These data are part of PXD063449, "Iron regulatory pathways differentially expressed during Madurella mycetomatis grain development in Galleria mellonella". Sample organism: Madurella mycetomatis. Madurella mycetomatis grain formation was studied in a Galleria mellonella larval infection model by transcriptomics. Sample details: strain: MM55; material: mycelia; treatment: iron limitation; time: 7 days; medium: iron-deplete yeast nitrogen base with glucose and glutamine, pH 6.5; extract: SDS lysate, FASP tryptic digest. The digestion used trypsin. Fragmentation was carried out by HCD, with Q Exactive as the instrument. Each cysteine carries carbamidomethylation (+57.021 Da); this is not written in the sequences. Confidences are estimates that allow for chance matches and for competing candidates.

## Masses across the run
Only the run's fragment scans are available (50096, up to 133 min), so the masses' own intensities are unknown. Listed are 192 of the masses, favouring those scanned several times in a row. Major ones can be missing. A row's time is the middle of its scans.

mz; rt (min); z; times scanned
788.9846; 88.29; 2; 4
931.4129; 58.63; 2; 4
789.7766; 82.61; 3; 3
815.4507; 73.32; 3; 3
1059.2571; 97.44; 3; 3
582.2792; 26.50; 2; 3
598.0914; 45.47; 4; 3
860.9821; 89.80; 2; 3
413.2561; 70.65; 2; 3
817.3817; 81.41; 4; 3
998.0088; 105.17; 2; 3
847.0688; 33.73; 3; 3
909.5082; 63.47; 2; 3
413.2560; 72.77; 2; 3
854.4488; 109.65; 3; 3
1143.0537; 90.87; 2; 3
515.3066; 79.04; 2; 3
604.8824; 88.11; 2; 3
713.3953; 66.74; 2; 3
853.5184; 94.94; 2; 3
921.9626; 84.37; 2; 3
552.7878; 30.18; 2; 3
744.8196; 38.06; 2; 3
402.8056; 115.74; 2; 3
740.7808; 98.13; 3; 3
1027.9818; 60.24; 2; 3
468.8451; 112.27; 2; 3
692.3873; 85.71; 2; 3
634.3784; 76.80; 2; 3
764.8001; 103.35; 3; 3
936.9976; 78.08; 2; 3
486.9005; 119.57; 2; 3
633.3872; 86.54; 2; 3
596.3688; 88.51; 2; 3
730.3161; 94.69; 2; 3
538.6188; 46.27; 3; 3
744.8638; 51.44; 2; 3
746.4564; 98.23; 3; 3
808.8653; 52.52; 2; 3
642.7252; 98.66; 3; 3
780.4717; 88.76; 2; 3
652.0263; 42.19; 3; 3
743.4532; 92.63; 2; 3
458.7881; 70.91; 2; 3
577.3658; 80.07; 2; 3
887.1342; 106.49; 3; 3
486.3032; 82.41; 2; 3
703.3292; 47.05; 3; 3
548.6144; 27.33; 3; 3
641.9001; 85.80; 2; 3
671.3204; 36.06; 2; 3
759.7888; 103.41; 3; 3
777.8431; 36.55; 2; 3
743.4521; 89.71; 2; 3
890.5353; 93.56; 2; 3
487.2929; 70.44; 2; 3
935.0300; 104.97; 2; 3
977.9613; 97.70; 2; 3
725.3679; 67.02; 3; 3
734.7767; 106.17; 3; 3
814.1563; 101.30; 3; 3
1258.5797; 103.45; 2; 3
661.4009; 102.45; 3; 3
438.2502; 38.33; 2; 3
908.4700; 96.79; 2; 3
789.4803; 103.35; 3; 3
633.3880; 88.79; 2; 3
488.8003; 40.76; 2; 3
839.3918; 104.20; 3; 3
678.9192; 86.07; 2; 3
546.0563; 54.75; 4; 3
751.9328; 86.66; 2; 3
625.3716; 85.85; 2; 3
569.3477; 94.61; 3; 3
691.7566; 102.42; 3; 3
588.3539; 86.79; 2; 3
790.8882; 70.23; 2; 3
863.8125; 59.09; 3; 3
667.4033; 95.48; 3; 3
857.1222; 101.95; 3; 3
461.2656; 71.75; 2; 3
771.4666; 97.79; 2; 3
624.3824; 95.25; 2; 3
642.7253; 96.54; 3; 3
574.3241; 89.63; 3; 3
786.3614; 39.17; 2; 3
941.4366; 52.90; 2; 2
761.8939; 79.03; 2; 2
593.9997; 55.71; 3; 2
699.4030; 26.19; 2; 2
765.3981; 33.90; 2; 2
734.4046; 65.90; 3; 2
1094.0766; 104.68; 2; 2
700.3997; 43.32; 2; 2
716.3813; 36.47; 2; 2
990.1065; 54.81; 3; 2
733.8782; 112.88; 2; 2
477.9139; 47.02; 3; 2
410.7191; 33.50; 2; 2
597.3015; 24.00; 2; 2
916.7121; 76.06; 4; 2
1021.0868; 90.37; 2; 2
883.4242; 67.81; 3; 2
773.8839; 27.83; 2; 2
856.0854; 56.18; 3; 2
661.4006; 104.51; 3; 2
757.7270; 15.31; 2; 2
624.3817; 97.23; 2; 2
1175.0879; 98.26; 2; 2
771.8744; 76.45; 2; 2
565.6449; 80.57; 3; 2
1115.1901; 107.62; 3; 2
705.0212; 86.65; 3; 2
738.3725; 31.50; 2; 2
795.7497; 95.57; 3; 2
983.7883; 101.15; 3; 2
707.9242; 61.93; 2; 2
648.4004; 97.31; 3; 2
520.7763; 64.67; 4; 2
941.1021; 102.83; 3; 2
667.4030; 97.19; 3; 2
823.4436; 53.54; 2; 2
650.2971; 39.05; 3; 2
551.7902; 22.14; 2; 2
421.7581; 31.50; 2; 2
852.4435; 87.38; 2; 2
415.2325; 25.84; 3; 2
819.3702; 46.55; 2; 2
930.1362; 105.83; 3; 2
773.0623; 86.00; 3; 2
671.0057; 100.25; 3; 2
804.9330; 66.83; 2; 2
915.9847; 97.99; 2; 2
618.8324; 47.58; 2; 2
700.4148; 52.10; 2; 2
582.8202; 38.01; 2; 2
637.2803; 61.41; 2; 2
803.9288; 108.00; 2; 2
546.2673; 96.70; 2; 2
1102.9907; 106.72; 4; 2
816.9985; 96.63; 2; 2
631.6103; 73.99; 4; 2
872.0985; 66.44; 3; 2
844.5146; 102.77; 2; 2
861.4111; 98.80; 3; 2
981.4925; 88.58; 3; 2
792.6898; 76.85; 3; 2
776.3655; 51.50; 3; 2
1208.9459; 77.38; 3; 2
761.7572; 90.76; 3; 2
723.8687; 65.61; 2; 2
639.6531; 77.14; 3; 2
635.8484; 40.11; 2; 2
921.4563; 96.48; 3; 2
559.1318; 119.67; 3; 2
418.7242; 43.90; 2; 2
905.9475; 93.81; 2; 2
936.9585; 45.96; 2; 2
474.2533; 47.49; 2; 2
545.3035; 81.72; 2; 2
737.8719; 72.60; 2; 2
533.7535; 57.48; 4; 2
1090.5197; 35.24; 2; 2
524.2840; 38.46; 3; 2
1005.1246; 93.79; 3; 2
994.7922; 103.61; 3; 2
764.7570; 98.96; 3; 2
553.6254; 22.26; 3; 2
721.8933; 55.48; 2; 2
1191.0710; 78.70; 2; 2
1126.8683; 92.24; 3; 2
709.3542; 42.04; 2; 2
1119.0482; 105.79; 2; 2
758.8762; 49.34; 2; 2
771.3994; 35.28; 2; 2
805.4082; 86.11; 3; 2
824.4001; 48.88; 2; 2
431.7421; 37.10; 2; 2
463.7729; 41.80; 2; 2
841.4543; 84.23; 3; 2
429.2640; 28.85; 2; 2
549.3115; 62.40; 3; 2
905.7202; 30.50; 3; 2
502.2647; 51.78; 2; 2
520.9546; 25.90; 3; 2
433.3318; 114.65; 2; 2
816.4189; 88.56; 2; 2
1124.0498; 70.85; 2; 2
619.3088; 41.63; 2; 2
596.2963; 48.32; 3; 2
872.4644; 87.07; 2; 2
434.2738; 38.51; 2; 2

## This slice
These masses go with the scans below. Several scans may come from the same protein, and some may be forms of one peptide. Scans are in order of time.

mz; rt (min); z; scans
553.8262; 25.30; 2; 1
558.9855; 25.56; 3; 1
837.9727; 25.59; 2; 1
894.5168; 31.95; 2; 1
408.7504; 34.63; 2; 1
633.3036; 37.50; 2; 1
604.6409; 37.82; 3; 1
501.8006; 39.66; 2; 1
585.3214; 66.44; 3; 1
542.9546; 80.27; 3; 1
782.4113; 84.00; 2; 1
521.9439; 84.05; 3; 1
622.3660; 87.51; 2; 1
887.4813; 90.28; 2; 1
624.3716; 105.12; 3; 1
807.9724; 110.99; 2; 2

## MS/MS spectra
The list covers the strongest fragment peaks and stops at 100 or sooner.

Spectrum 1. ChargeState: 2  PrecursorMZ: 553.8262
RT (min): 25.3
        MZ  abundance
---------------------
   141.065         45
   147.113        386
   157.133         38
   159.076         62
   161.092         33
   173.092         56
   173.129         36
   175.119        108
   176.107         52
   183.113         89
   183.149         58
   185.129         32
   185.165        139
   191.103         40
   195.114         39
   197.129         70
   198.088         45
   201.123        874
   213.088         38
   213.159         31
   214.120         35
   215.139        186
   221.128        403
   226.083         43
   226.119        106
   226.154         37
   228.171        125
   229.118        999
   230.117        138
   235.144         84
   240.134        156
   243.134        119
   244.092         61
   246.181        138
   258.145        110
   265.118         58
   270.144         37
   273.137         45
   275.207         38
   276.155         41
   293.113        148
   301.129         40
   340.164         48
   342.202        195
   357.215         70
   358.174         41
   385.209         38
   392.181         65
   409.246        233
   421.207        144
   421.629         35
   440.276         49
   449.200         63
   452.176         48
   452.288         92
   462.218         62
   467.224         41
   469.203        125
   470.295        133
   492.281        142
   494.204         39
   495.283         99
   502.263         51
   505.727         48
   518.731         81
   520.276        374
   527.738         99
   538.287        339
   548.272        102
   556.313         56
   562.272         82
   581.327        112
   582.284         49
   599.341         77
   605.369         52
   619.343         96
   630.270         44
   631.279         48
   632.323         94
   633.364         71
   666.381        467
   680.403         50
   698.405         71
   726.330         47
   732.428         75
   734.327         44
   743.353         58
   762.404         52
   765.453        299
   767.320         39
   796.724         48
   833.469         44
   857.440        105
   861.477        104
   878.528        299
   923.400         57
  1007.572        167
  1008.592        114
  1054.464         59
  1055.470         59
Match: VELVKEYVK
Confidence: 99%
Other contenders: none close
Source protein: ATP citrate synthase (MMYC01_202379, A0A175W850)
Matched peaks: y1 147.113 | y2 246.181 | y3 409.246 | y4 538.287 | y5 666.381 | y6 765.453 | y7 878.528 | y8 1007.572 | b2 229.118 | b3 342.202 | b6 698.405 | b7 861.477 | y2-18 228.171 | y4-18 520.276 | y8-18(2+) 495.283 | b6-18 680.403 | a2 201.123 | int(LV-28) 185.165 | int(LV) 213.159 | int(EL-28) 215.139 | int(KE-18) 240.134 | int(EL) 243.134 | int(KE) 258.145 | int(EY-28) 265.118 | int(EY) 293.113 | int(VKE) 357.215 | int(EYV) 392.181 | int(KEY) 421.207 | int(ELVK) 470.295

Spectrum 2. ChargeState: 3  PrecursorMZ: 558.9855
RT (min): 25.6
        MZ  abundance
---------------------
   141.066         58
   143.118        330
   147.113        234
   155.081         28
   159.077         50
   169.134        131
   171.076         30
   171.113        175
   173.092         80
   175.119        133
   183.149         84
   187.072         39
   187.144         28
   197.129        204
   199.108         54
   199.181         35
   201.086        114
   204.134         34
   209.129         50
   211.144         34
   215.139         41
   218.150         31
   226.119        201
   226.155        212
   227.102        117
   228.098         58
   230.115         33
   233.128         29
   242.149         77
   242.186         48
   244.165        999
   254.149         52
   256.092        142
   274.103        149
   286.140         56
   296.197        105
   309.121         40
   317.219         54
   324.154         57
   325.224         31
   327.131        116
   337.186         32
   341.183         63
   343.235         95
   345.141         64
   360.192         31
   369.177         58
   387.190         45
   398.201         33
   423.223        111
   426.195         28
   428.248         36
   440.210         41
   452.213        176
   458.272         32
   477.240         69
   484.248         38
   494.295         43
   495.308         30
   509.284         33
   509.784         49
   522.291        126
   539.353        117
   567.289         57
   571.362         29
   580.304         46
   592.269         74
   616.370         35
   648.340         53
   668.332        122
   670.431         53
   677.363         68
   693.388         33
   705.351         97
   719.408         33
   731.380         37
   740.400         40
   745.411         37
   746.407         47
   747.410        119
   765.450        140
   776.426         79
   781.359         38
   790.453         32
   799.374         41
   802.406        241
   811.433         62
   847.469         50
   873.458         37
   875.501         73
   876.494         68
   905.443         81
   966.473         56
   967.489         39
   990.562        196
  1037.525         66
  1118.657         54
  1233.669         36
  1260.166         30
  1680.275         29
Match: VADGTIKPQPEPVVPK
Confidence: 98%
Other contenders: none close
Source protein: ATP citrate synthase (MMYC01_202379, A0A175W850)
Matched peaks: y1 147.113 | y2 244.165 | y3 343.235 | y5 539.353 | y7 765.450 | y9 990.562 | y10 1118.657 | y11(2+) 616.370 | b2 171.113 | b3 286.140 | y2-18 226.155 | y3-18 325.224 | y8-18 875.501 | b5-18 426.195 | a2 143.118 | int(DGT-18) 256.092 | int(DGT) 274.103 | int(PVV) 296.197 | int(PEP) 324.154 | int(ADGT) 345.141 | int(DGTI) 387.190 | int(PEPV) 423.223 | int(PQPE) 452.213 | int(PEPVV) 522.291 | int(PQPEPV) 648.340

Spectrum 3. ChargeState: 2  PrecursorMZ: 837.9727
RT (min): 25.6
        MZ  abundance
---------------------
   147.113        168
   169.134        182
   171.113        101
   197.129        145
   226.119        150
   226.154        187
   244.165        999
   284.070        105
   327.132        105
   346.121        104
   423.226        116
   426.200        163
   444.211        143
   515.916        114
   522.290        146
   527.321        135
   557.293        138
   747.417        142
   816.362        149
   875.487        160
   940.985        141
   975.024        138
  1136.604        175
Same neutral mass as scan 2, at another charge and at about the same time. Recurring here: that scan's b2, y1 and y2.
Match: VADGTIKPQPEPVVPK
Confidence: 90%
Other contenders: none close
Source protein: ATP citrate synthase (MMYC01_202379, A0A175W850)
Matched peaks: y1 147.113 | y2 244.165 | b2 171.113 | b5 444.211 | b6 557.293 | b11 1136.604 | y2-18 226.154 | y8-18 875.487 | b5-18 426.200 | int(PV-28) 169.134 | int(PV) 197.129 | int(PQ) 226.119 | int(PEPV) 423.226 | int(PEPVV) 522.290

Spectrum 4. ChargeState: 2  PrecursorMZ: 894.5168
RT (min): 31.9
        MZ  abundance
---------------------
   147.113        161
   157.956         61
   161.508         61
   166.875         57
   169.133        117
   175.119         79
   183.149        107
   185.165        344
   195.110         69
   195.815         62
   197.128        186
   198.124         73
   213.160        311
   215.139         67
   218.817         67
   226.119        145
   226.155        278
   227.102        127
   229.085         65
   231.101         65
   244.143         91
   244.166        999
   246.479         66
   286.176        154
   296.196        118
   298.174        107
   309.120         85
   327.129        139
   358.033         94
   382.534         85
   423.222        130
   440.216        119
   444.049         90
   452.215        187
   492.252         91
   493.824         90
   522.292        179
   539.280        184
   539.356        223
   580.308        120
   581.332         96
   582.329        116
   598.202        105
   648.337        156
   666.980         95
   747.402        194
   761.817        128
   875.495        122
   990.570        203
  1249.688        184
Relative to scan 2, this peptide measures about 113.08 Da heavier. The peaks in common include that scan's y1, y2, y5 and y9.
Match: LVADGTIKPQPEPVVPK
Confidence: 90%
Other contenders: none close
Source protein: ATP citrate synthase (MMYC01_202379, A0A175W850)
Matched peaks: y1 147.113 | y2 244.166 | y5 539.356 | y9 990.570 | b2 213.160 | b12 1249.688 | y2-18 226.155 | y8-18 875.495 | b6-18 539.280 | a2 185.165 | int(PVV) 296.196 | int(PEPV) 423.222 | int(PQPE) 452.215 | int(PEPVV) 522.292 | int(PQPEPV) 648.337

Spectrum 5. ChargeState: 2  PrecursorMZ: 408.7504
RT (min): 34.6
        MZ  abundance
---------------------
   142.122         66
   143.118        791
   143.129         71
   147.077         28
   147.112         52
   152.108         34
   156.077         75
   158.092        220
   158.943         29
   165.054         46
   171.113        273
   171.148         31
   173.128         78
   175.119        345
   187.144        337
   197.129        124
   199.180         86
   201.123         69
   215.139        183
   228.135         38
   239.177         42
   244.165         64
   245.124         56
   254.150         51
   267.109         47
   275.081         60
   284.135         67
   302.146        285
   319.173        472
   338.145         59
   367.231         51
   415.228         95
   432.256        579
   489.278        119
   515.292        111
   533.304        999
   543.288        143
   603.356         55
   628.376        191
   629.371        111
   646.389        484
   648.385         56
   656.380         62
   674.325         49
Match: GLLTIGSR
Confidence: 99%
Other contenders: none close
Source protein: ATP citrate synthase (MMYC01_202379, A0A175W850)
Matched peaks: y1 175.119 | y3 319.173 | y4 432.256 | y5 533.304 | y6 646.389 | b2 171.113 | y1-17 158.092 | y2-17 245.124 | y3-17 302.146 | y4-17 415.228 | y5-18 515.292 | y6-18 628.376 | b4-18 367.231 | a2 143.118 | int(LT-28) 187.144 | int(LT-18) 197.129 | int(LT) 215.139

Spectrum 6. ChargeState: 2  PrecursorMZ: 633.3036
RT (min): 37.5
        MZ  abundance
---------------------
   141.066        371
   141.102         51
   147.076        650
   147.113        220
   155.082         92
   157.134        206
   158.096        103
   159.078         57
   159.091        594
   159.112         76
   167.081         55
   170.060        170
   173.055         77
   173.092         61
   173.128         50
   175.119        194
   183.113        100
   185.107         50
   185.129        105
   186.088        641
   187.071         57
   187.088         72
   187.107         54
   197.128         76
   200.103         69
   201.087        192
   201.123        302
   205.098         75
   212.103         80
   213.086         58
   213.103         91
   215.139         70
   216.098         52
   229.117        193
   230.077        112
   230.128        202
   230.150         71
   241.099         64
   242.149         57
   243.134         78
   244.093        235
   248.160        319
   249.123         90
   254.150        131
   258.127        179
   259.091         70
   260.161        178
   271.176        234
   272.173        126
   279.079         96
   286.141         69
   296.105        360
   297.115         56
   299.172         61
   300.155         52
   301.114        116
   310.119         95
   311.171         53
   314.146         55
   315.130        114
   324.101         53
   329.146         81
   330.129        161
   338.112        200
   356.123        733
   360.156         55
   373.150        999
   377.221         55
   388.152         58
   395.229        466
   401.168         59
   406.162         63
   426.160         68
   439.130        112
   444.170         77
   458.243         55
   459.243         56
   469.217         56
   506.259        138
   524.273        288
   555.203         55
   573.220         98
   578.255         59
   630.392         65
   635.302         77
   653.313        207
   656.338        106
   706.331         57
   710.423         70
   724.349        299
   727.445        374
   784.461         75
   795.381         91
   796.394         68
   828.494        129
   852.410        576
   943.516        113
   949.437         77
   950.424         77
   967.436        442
Match: GGALDGAAEEFTK
Confidence: 99%
Other contenders: none close
Source protein: ATP citrate synthase (MMYC01_202379, A0A175W850)
Matched peaks: y1 147.113 | y2 248.160 | y3 395.229 | y4 524.273 | y5 653.313 | y6 724.349 | y7 795.381 | y8 852.410 | y9 967.436 | b3 186.088 | b4 299.172 | y2-18 230.150 | y3-18 377.221 | y4-18 506.259 | y5-18 635.302 | a4 271.176 | int(GAA) 200.103 | int(GAL) 242.149 | int(DGA) 244.093 | int(LDG) 286.141 | int(ALD) 300.155 | int(DGAA) 315.130 | int(GAAE) 329.146 | int(AEE) 330.129 | int(EEF-18) 388.152 | int(AAEE) 401.168 | int(EEF) 406.162

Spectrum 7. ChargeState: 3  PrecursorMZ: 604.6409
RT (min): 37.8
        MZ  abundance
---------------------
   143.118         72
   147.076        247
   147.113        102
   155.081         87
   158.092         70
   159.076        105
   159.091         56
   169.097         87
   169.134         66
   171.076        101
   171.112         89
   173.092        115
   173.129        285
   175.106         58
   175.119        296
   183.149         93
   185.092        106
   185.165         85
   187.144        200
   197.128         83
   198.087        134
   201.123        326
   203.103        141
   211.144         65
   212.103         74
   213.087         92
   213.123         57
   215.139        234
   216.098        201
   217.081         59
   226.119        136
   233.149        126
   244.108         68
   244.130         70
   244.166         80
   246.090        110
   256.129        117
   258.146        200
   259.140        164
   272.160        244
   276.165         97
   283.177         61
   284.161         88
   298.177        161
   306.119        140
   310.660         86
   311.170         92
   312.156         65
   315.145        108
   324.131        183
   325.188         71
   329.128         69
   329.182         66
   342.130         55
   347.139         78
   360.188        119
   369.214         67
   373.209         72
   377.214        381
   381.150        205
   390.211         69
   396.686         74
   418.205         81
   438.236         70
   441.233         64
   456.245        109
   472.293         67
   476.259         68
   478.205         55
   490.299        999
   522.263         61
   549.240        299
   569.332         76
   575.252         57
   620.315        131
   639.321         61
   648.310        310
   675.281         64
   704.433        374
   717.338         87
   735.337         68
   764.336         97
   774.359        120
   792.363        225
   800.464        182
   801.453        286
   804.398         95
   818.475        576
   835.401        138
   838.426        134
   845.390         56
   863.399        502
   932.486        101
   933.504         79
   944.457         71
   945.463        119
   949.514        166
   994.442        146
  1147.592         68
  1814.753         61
Match: ADHGPAVSGAMNTIITTR
Confidence: 99%
Other contenders: none close
Source protein: ATP citrate synthase (MMYC01_202379, A0A175W850)
Matched peaks: y1 175.119 | y2 276.165 | y3 377.214 | y4 490.299 | y6 704.433 | y7 818.475 | y8 949.514 | b3 324.131 | b4 381.150 | b5 478.205 | b6 549.240 | b7 648.310 | b8 735.337 | b9 792.363 | b9(2+) 396.686 | b10 863.399 | b11 994.442 | y1-17 158.092 | y2-17 259.140 | y3-17 360.188 | y4-18 472.293 | y7-18 800.464 | y7-17 801.453 | y8-17 932.486 | b3-18 306.119 | b8-18 717.338 | b9-18 774.359 | b10-18 845.390 | a2 159.076 | a7 620.315 | a10 835.401 | int(AV-28) 143.118 | int(GP) 155.081 | int(PA) 169.097 | int(AV) 171.112 | int(TT-28) 175.106 | int(TT-18) 185.092 | int(TI-28) 187.144 | int(TI-18) 197.128 | int(NT-18) 198.087 | int(TT) 203.103 | int(TI) 215.139 | int(NT) 216.098 | int(GPA) 226.119 | int(VSG) 244.130 | int(MN) 246.090 | int(AVS) 258.146 | int(NTI-18) 311.170 | int(GPAV) 325.188 | int(MNT-18) 329.128 | int(NTI) 329.182 | int(MNT) 347.139

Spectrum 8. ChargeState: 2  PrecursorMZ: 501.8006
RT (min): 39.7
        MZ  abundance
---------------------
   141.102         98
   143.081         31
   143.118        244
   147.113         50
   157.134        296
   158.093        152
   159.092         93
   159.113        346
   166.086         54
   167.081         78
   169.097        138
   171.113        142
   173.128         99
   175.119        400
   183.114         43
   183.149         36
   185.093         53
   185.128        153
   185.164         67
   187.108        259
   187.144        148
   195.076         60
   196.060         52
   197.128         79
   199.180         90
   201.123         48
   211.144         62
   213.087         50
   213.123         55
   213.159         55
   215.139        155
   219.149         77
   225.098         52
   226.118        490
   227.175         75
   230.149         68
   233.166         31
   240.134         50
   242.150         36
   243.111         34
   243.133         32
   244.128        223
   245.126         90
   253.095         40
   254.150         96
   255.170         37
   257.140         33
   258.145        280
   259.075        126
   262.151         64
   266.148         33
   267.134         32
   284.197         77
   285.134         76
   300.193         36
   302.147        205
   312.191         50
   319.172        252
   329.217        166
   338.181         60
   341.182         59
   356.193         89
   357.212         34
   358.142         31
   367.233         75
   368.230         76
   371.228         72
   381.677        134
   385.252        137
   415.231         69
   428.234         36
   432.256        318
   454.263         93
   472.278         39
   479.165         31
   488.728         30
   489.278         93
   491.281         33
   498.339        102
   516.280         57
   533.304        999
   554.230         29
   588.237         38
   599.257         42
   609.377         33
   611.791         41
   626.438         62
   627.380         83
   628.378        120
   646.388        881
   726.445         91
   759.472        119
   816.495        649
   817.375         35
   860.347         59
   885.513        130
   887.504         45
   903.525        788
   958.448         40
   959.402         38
Relative to scan 5, the neutral mass is about 186.10 Da heavier. Shared peaks include that scan's y1, y3, y4, y5 and y6. Shifted by that mass: scan 5's b2 to 357.212 (b4 here).
Match: VSGLLTIGSR
Confidence: 99%
Other contenders: none close
Source protein: ATP citrate synthase (MMYC01_202379, A0A175W850)
Matched peaks: y1 175.119 | y2 262.151 | y3 319.172 | y4 432.256 | y5 533.304 | y6 646.388 | y7 759.472 | y8 816.495 | y9 903.525 | b2 187.108 | b3 244.128 | b4 357.212 | y1-17 158.093 | y2-17 245.126 | y3-17 302.147 | y4-17 415.231 | y5-17 516.280 | y6-18 628.378 | y9-18 885.513 | b2-18 169.097 | b3-18 226.118 | a2 159.113 | a4 329.217 | int(GL-28) 143.118 | int(GL) 171.113 | int(LT-28) 187.144 | int(LT-18) 197.128 | int(LL-28) 199.180 | int(LT) 215.139 | int(LL) 227.175 | int(SGL-18) 240.134 | int(SGL) 258.145 | int(GLL) 284.197 | int(SGLL) 371.228

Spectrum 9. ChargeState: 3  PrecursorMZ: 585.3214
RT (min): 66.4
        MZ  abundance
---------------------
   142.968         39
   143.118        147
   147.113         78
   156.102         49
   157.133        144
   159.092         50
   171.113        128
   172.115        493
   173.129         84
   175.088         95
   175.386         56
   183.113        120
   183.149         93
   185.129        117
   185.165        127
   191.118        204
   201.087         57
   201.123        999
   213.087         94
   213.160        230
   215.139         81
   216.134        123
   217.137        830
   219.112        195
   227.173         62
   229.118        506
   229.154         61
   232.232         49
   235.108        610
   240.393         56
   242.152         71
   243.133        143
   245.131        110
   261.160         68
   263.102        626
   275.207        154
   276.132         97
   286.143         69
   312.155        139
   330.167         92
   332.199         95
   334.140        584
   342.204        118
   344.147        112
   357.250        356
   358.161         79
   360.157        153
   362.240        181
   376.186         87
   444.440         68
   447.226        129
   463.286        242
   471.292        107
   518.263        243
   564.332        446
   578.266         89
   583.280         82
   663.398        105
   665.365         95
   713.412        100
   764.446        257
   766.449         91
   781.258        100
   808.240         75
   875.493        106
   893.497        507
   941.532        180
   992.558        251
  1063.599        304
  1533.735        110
Match: MLDFALAVETVTTSKK
Confidence: 90%
Other contenders: none close
Source protein: ATP citrate synthase (MMYC01_202379, A0A175W850)
Matched peaks: y1 147.113 | y2 275.207 | y3 362.240 | y4 463.286 | y5 564.332 | y6 663.398 | y6(2+) 332.199 | y7 764.446 | y8 893.497 | y9 992.558 | y10 1063.599 | b2 245.131 | b3 360.157 | b5 578.266 | y8-18 875.493 | a2 217.137 | int(VET-18) 312.155 | int(VET) 330.167 | int(DFA) 334.140 | int(LDF) 376.186 | int(LDFA) 447.226

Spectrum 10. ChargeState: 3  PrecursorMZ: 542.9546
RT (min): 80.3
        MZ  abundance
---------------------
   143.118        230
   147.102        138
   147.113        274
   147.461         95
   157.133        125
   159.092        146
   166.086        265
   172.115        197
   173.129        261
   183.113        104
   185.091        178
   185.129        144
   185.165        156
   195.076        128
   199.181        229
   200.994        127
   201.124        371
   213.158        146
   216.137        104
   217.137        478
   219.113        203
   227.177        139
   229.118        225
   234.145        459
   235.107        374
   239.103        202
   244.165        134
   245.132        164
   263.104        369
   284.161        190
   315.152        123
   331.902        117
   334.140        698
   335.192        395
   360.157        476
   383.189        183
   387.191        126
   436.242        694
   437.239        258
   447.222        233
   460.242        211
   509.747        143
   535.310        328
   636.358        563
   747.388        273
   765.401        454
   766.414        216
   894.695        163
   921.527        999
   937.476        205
Match: MLDFALAVETVTTSK as its M+1 isotope
Confidence: 99%
Other contenders: none close
Source protein: ATP citrate synthase (MMYC01_202379, A0A175W850)
Matched peaks: y1 147.113 | y2 234.145 | y3 335.192 | y4 436.242 | y5 535.310 | y6 636.358 | y7 765.401 | b2 245.132 | b3 360.157 | y2-18 216.137 | y3-18(2+) 159.092 | y7-18 747.388 | a2 217.137 | int(DFA) 334.140 | int(LDFA) 447.222

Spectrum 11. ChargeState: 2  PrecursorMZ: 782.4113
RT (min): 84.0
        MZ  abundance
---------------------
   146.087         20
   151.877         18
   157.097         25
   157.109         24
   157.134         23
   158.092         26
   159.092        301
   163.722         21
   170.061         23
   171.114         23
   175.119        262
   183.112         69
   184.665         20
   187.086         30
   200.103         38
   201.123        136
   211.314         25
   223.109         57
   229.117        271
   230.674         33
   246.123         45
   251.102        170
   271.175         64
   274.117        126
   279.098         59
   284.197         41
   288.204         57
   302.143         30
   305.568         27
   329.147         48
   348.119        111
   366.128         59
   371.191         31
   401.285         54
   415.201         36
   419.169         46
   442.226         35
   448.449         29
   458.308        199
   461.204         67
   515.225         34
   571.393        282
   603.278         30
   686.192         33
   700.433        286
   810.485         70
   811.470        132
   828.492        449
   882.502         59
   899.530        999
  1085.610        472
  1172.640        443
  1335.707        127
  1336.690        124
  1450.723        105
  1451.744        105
Match: IDYSWAQELGLIR
Confidence: 99%
Other contenders: none close
Source protein: ATP citrate synthase (MMYC01_202379, A0A175W850)
Matched peaks: y1 175.119 | y2 288.204 | y3 401.285 | y4 458.308 | y5 571.393 | y6 700.433 | y7 828.492 | y8 899.530 | y9 1085.610 | y10 1172.640 | y11 1335.707 | y12 1450.723 | b2 229.117 | y1-18 157.109 | y1-17 158.092 | y2-17 271.175 | y7-18 810.485 | y7-17 811.470 | y8-17 882.502 | b4-18 461.204 | a2 201.123 | int(LG) 171.114 | int(AQ) 200.103 | int(YS-28) 223.109 | int(SW-28) 246.123 | int(YS) 251.102 | int(SW) 274.117 | int(DY) 279.098 | int(LGL) 284.197 | int(AQE) 329.147 | int(DYS-18) 348.119 | int(DYS) 366.128 | int(QEL) 371.191 | int(AQEL) 442.226 | int(WAQE) 515.225 | immonium W 159.092

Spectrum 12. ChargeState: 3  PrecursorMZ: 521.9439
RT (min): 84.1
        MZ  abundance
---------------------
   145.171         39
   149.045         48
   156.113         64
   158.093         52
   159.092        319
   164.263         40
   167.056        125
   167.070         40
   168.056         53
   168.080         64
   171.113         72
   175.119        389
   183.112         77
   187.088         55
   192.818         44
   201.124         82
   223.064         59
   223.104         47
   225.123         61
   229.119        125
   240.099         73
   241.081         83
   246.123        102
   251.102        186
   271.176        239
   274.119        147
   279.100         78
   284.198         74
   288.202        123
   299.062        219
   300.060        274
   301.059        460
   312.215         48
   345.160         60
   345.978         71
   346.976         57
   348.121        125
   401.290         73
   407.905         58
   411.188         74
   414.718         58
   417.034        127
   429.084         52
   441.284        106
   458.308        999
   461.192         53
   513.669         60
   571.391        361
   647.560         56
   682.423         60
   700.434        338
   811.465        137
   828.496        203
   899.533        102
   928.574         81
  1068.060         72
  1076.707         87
Same neutral mass as scan 11, in a different charge state and at about the same time. Shared peaks include that scan's y1, y2, y3, y4, y5, y6, y7 and y8.
Match: IDYSWAQELGLIR
Confidence: 99%
Other contenders: none close
Source protein: ATP citrate synthase (MMYC01_202379, A0A175W850)
Matched peaks: y1 175.119 | y2 288.202 | y3 401.290 | y4 458.308 | y5 571.391 | y6 700.434 | y7 828.496 | y8 899.533 | b2 229.119 | y1-17 158.093 | y2-17 271.176 | y4-17 441.284 | y6-18 682.423 | y7-17 811.465 | a2 201.124 | int(LG) 171.113 | int(SW-28) 246.123 | int(YS) 251.102 | int(SW) 274.119 | int(DY) 279.100 | int(LGL) 284.198 | immonium W 159.092

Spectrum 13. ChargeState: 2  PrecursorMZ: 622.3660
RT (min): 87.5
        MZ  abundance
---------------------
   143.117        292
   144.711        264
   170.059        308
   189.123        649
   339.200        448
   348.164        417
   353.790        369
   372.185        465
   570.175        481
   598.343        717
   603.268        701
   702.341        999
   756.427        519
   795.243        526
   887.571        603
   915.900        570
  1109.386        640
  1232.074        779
Match: AGKDLISALVSGL
Confidence: 75%
Other contenders: none close
Source protein: ATP citrate synthase (MMYC01_202379, A0A175W850), if the peptide is right
Matched peaks: y2 189.123 | b4 372.185 | b8 756.427

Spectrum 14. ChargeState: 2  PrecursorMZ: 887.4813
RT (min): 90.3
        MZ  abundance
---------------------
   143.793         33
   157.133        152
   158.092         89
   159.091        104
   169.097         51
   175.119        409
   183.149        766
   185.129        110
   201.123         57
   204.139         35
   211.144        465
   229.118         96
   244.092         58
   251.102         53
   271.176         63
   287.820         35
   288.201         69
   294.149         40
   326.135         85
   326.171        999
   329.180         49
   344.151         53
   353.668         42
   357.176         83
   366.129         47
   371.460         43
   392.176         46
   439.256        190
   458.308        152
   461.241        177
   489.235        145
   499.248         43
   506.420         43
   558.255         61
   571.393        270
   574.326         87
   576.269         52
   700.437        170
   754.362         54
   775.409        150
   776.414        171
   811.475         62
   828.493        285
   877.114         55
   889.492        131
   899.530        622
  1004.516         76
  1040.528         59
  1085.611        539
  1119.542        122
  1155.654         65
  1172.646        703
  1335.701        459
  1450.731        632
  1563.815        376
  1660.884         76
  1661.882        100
Against scan 12, this peptide measures about 210.14 Da heavier. The peaks in common include scan 12's y1, y2, y4, y5, y6, y7 and y8. Shifted by that mass: scan 12's b2 to 439.256 (b4 here).
Match: IPIDYSWAQELGLIR
Confidence: 99%
Other contenders: none close
Source protein: ATP citrate synthase (MMYC01_202379, A0A175W850)
Matched peaks: y1 175.119 | y2 288.201 | y4 458.308 | y5 571.393 | y6 700.437 | y7 828.493 | y8 899.530 | y9 1085.611 | y10 1172.646 | y11 1335.701 | y12 1450.731 | y13 1563.815 | b2 211.144 | b4 439.256 | y1-17 158.092 | y2-17 271.176 | a2 183.149 | int(ID-28) 201.123 | int(ID) 229.118 | int(YS) 251.102 | int(PID) 326.171 | int(DYS) 366.129 | int(PIDY) 489.235 | int(PIDYS) 576.269 | immonium W 159.091

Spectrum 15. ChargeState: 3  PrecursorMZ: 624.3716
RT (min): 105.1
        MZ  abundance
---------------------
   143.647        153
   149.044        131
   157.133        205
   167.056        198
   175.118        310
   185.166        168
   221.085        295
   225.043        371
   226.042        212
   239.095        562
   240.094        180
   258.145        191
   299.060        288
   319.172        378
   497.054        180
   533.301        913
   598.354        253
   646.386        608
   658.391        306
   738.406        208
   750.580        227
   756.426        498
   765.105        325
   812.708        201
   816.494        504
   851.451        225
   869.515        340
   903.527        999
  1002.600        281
Compared with scan 8, the neutral mass is about 868.51 Da heavier. The peaks in common include that scan's y1, y3, y5, y6, y8 and y9.
Match: AGKDLISALVSGLLTIGSR
Confidence: 99%
Other contenders: none close
Source protein: ATP citrate synthase (MMYC01_202379, A0A175W850)
Matched peaks: y1 175.118 | y3 319.172 | y5 533.301 | y6 646.386 | y8 816.494 | y9 903.527 | y10 1002.600 | b6 598.354 | b8 756.426 | b9 869.515 | b8-18 738.406 | int(SGL) 258.145

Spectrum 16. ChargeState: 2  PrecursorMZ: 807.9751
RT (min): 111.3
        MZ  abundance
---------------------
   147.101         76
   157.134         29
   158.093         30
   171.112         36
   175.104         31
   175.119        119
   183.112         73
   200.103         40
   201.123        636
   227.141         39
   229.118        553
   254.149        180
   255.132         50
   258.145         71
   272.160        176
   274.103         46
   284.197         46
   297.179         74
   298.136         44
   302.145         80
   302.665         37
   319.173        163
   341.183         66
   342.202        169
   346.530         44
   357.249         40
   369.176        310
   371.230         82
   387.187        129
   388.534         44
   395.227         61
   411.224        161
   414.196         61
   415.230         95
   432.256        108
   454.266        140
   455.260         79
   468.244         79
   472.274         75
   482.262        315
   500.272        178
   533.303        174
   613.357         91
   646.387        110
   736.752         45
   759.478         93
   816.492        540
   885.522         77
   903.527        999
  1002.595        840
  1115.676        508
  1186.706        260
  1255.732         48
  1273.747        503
Against scan 15, this peptide measures about 256.16 Da lighter. The peaks in common include that scan's y1, y3, y5, y6, y8, y9 and y10. Moved by the same mass: that scan's b6 to 342.202 (b3 here), b8 to 500.272 (b5 here), b9 to 613.357 (b6 here).
Match: DLISALVSGLLTIGSR
Confidence: 99%
Other contenders: none close
Source protein: ATP citrate synthase (MMYC01_202379, A0A175W850)
Matched peaks: y1 175.119 | y3 319.173 | y4 432.256 | y5 533.303 | y6 646.387 | y7 759.478 | y8 816.492 | y9 903.527 | y10 1002.595 | y11 1115.676 | y12 1186.706 | y13 1273.747 | b2 229.118 | b3 342.202 | b5 500.272 | b6 613.357 | y1-17 158.093 | y3-17 302.145 | y4-17 415.230 | y9-18 885.522 | y13-18 1255.732 | b4-18 411.224 | b5-18 482.262 | a2 201.123 | a5 472.274 | int(GL) 171.112 | int(ISA-18) 254.149 | int(SGL) 258.145 | int(ISA) 272.160 | int(ALV) 284.197 | int(SALV) 371.230

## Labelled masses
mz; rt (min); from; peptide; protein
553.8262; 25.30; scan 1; VELVKEYVK; ATP citrate synthase (A0A175W850)
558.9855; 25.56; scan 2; VADGTIKPQPEPVVPK; ATP citrate synthase (A0A175W850)
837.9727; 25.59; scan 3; VADGTIKPQPEPVVPK; ATP citrate synthase (A0A175W850)
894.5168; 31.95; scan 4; LVADGTIKPQPEPVVPK; ATP citrate synthase (A0A175W850)
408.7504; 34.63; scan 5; GLLTIGSR; ATP citrate synthase (A0A175W850)
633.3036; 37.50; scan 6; GGALDGAAEEFTK; ATP citrate synthase (A0A175W850)
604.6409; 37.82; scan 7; ADHGPAVSGAMNTIITTR; ATP citrate synthase (A0A175W850)
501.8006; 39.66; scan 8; VSGLLTIGSR; ATP citrate synthase (A0A175W850)
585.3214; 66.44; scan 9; MLDFALAVETVTTSKK; ATP citrate synthase (A0A175W850)
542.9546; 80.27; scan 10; MLDFALAVETVTTSK as its M+1 isotope; ATP citrate synthase (A0A175W850)
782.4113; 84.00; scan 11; IDYSWAQELGLIR; ATP citrate synthase (A0A175W850)
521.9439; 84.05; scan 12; IDYSWAQELGLIR; ATP citrate synthase (A0A175W850)
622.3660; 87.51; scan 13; AGKDLISALVSGL (uncertain); ATP citrate synthase (A0A175W850), if the peptide is right
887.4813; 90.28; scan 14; IPIDYSWAQELGLIR; ATP citrate synthase (A0A175W850)
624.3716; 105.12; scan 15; AGKDLISALVSGLLTIGSR; ATP citrate synthase (A0A175W850)
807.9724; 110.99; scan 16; DLISALVSGLLTIGSR; ATP citrate synthase (A0A175W850)

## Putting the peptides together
- Scans 1, 2, 3, 4, 5, 6, 7, 8, 9, 10, 11, 12, 14, 15 and 16: 13 peptides of ATP citrate synthase (MMYC01_202379, A0A175W850). These scans cover residues 354-385, 448-484, 486-498, 537-545 and 553-568 of its 664 residues. Scan 13 may belong here too.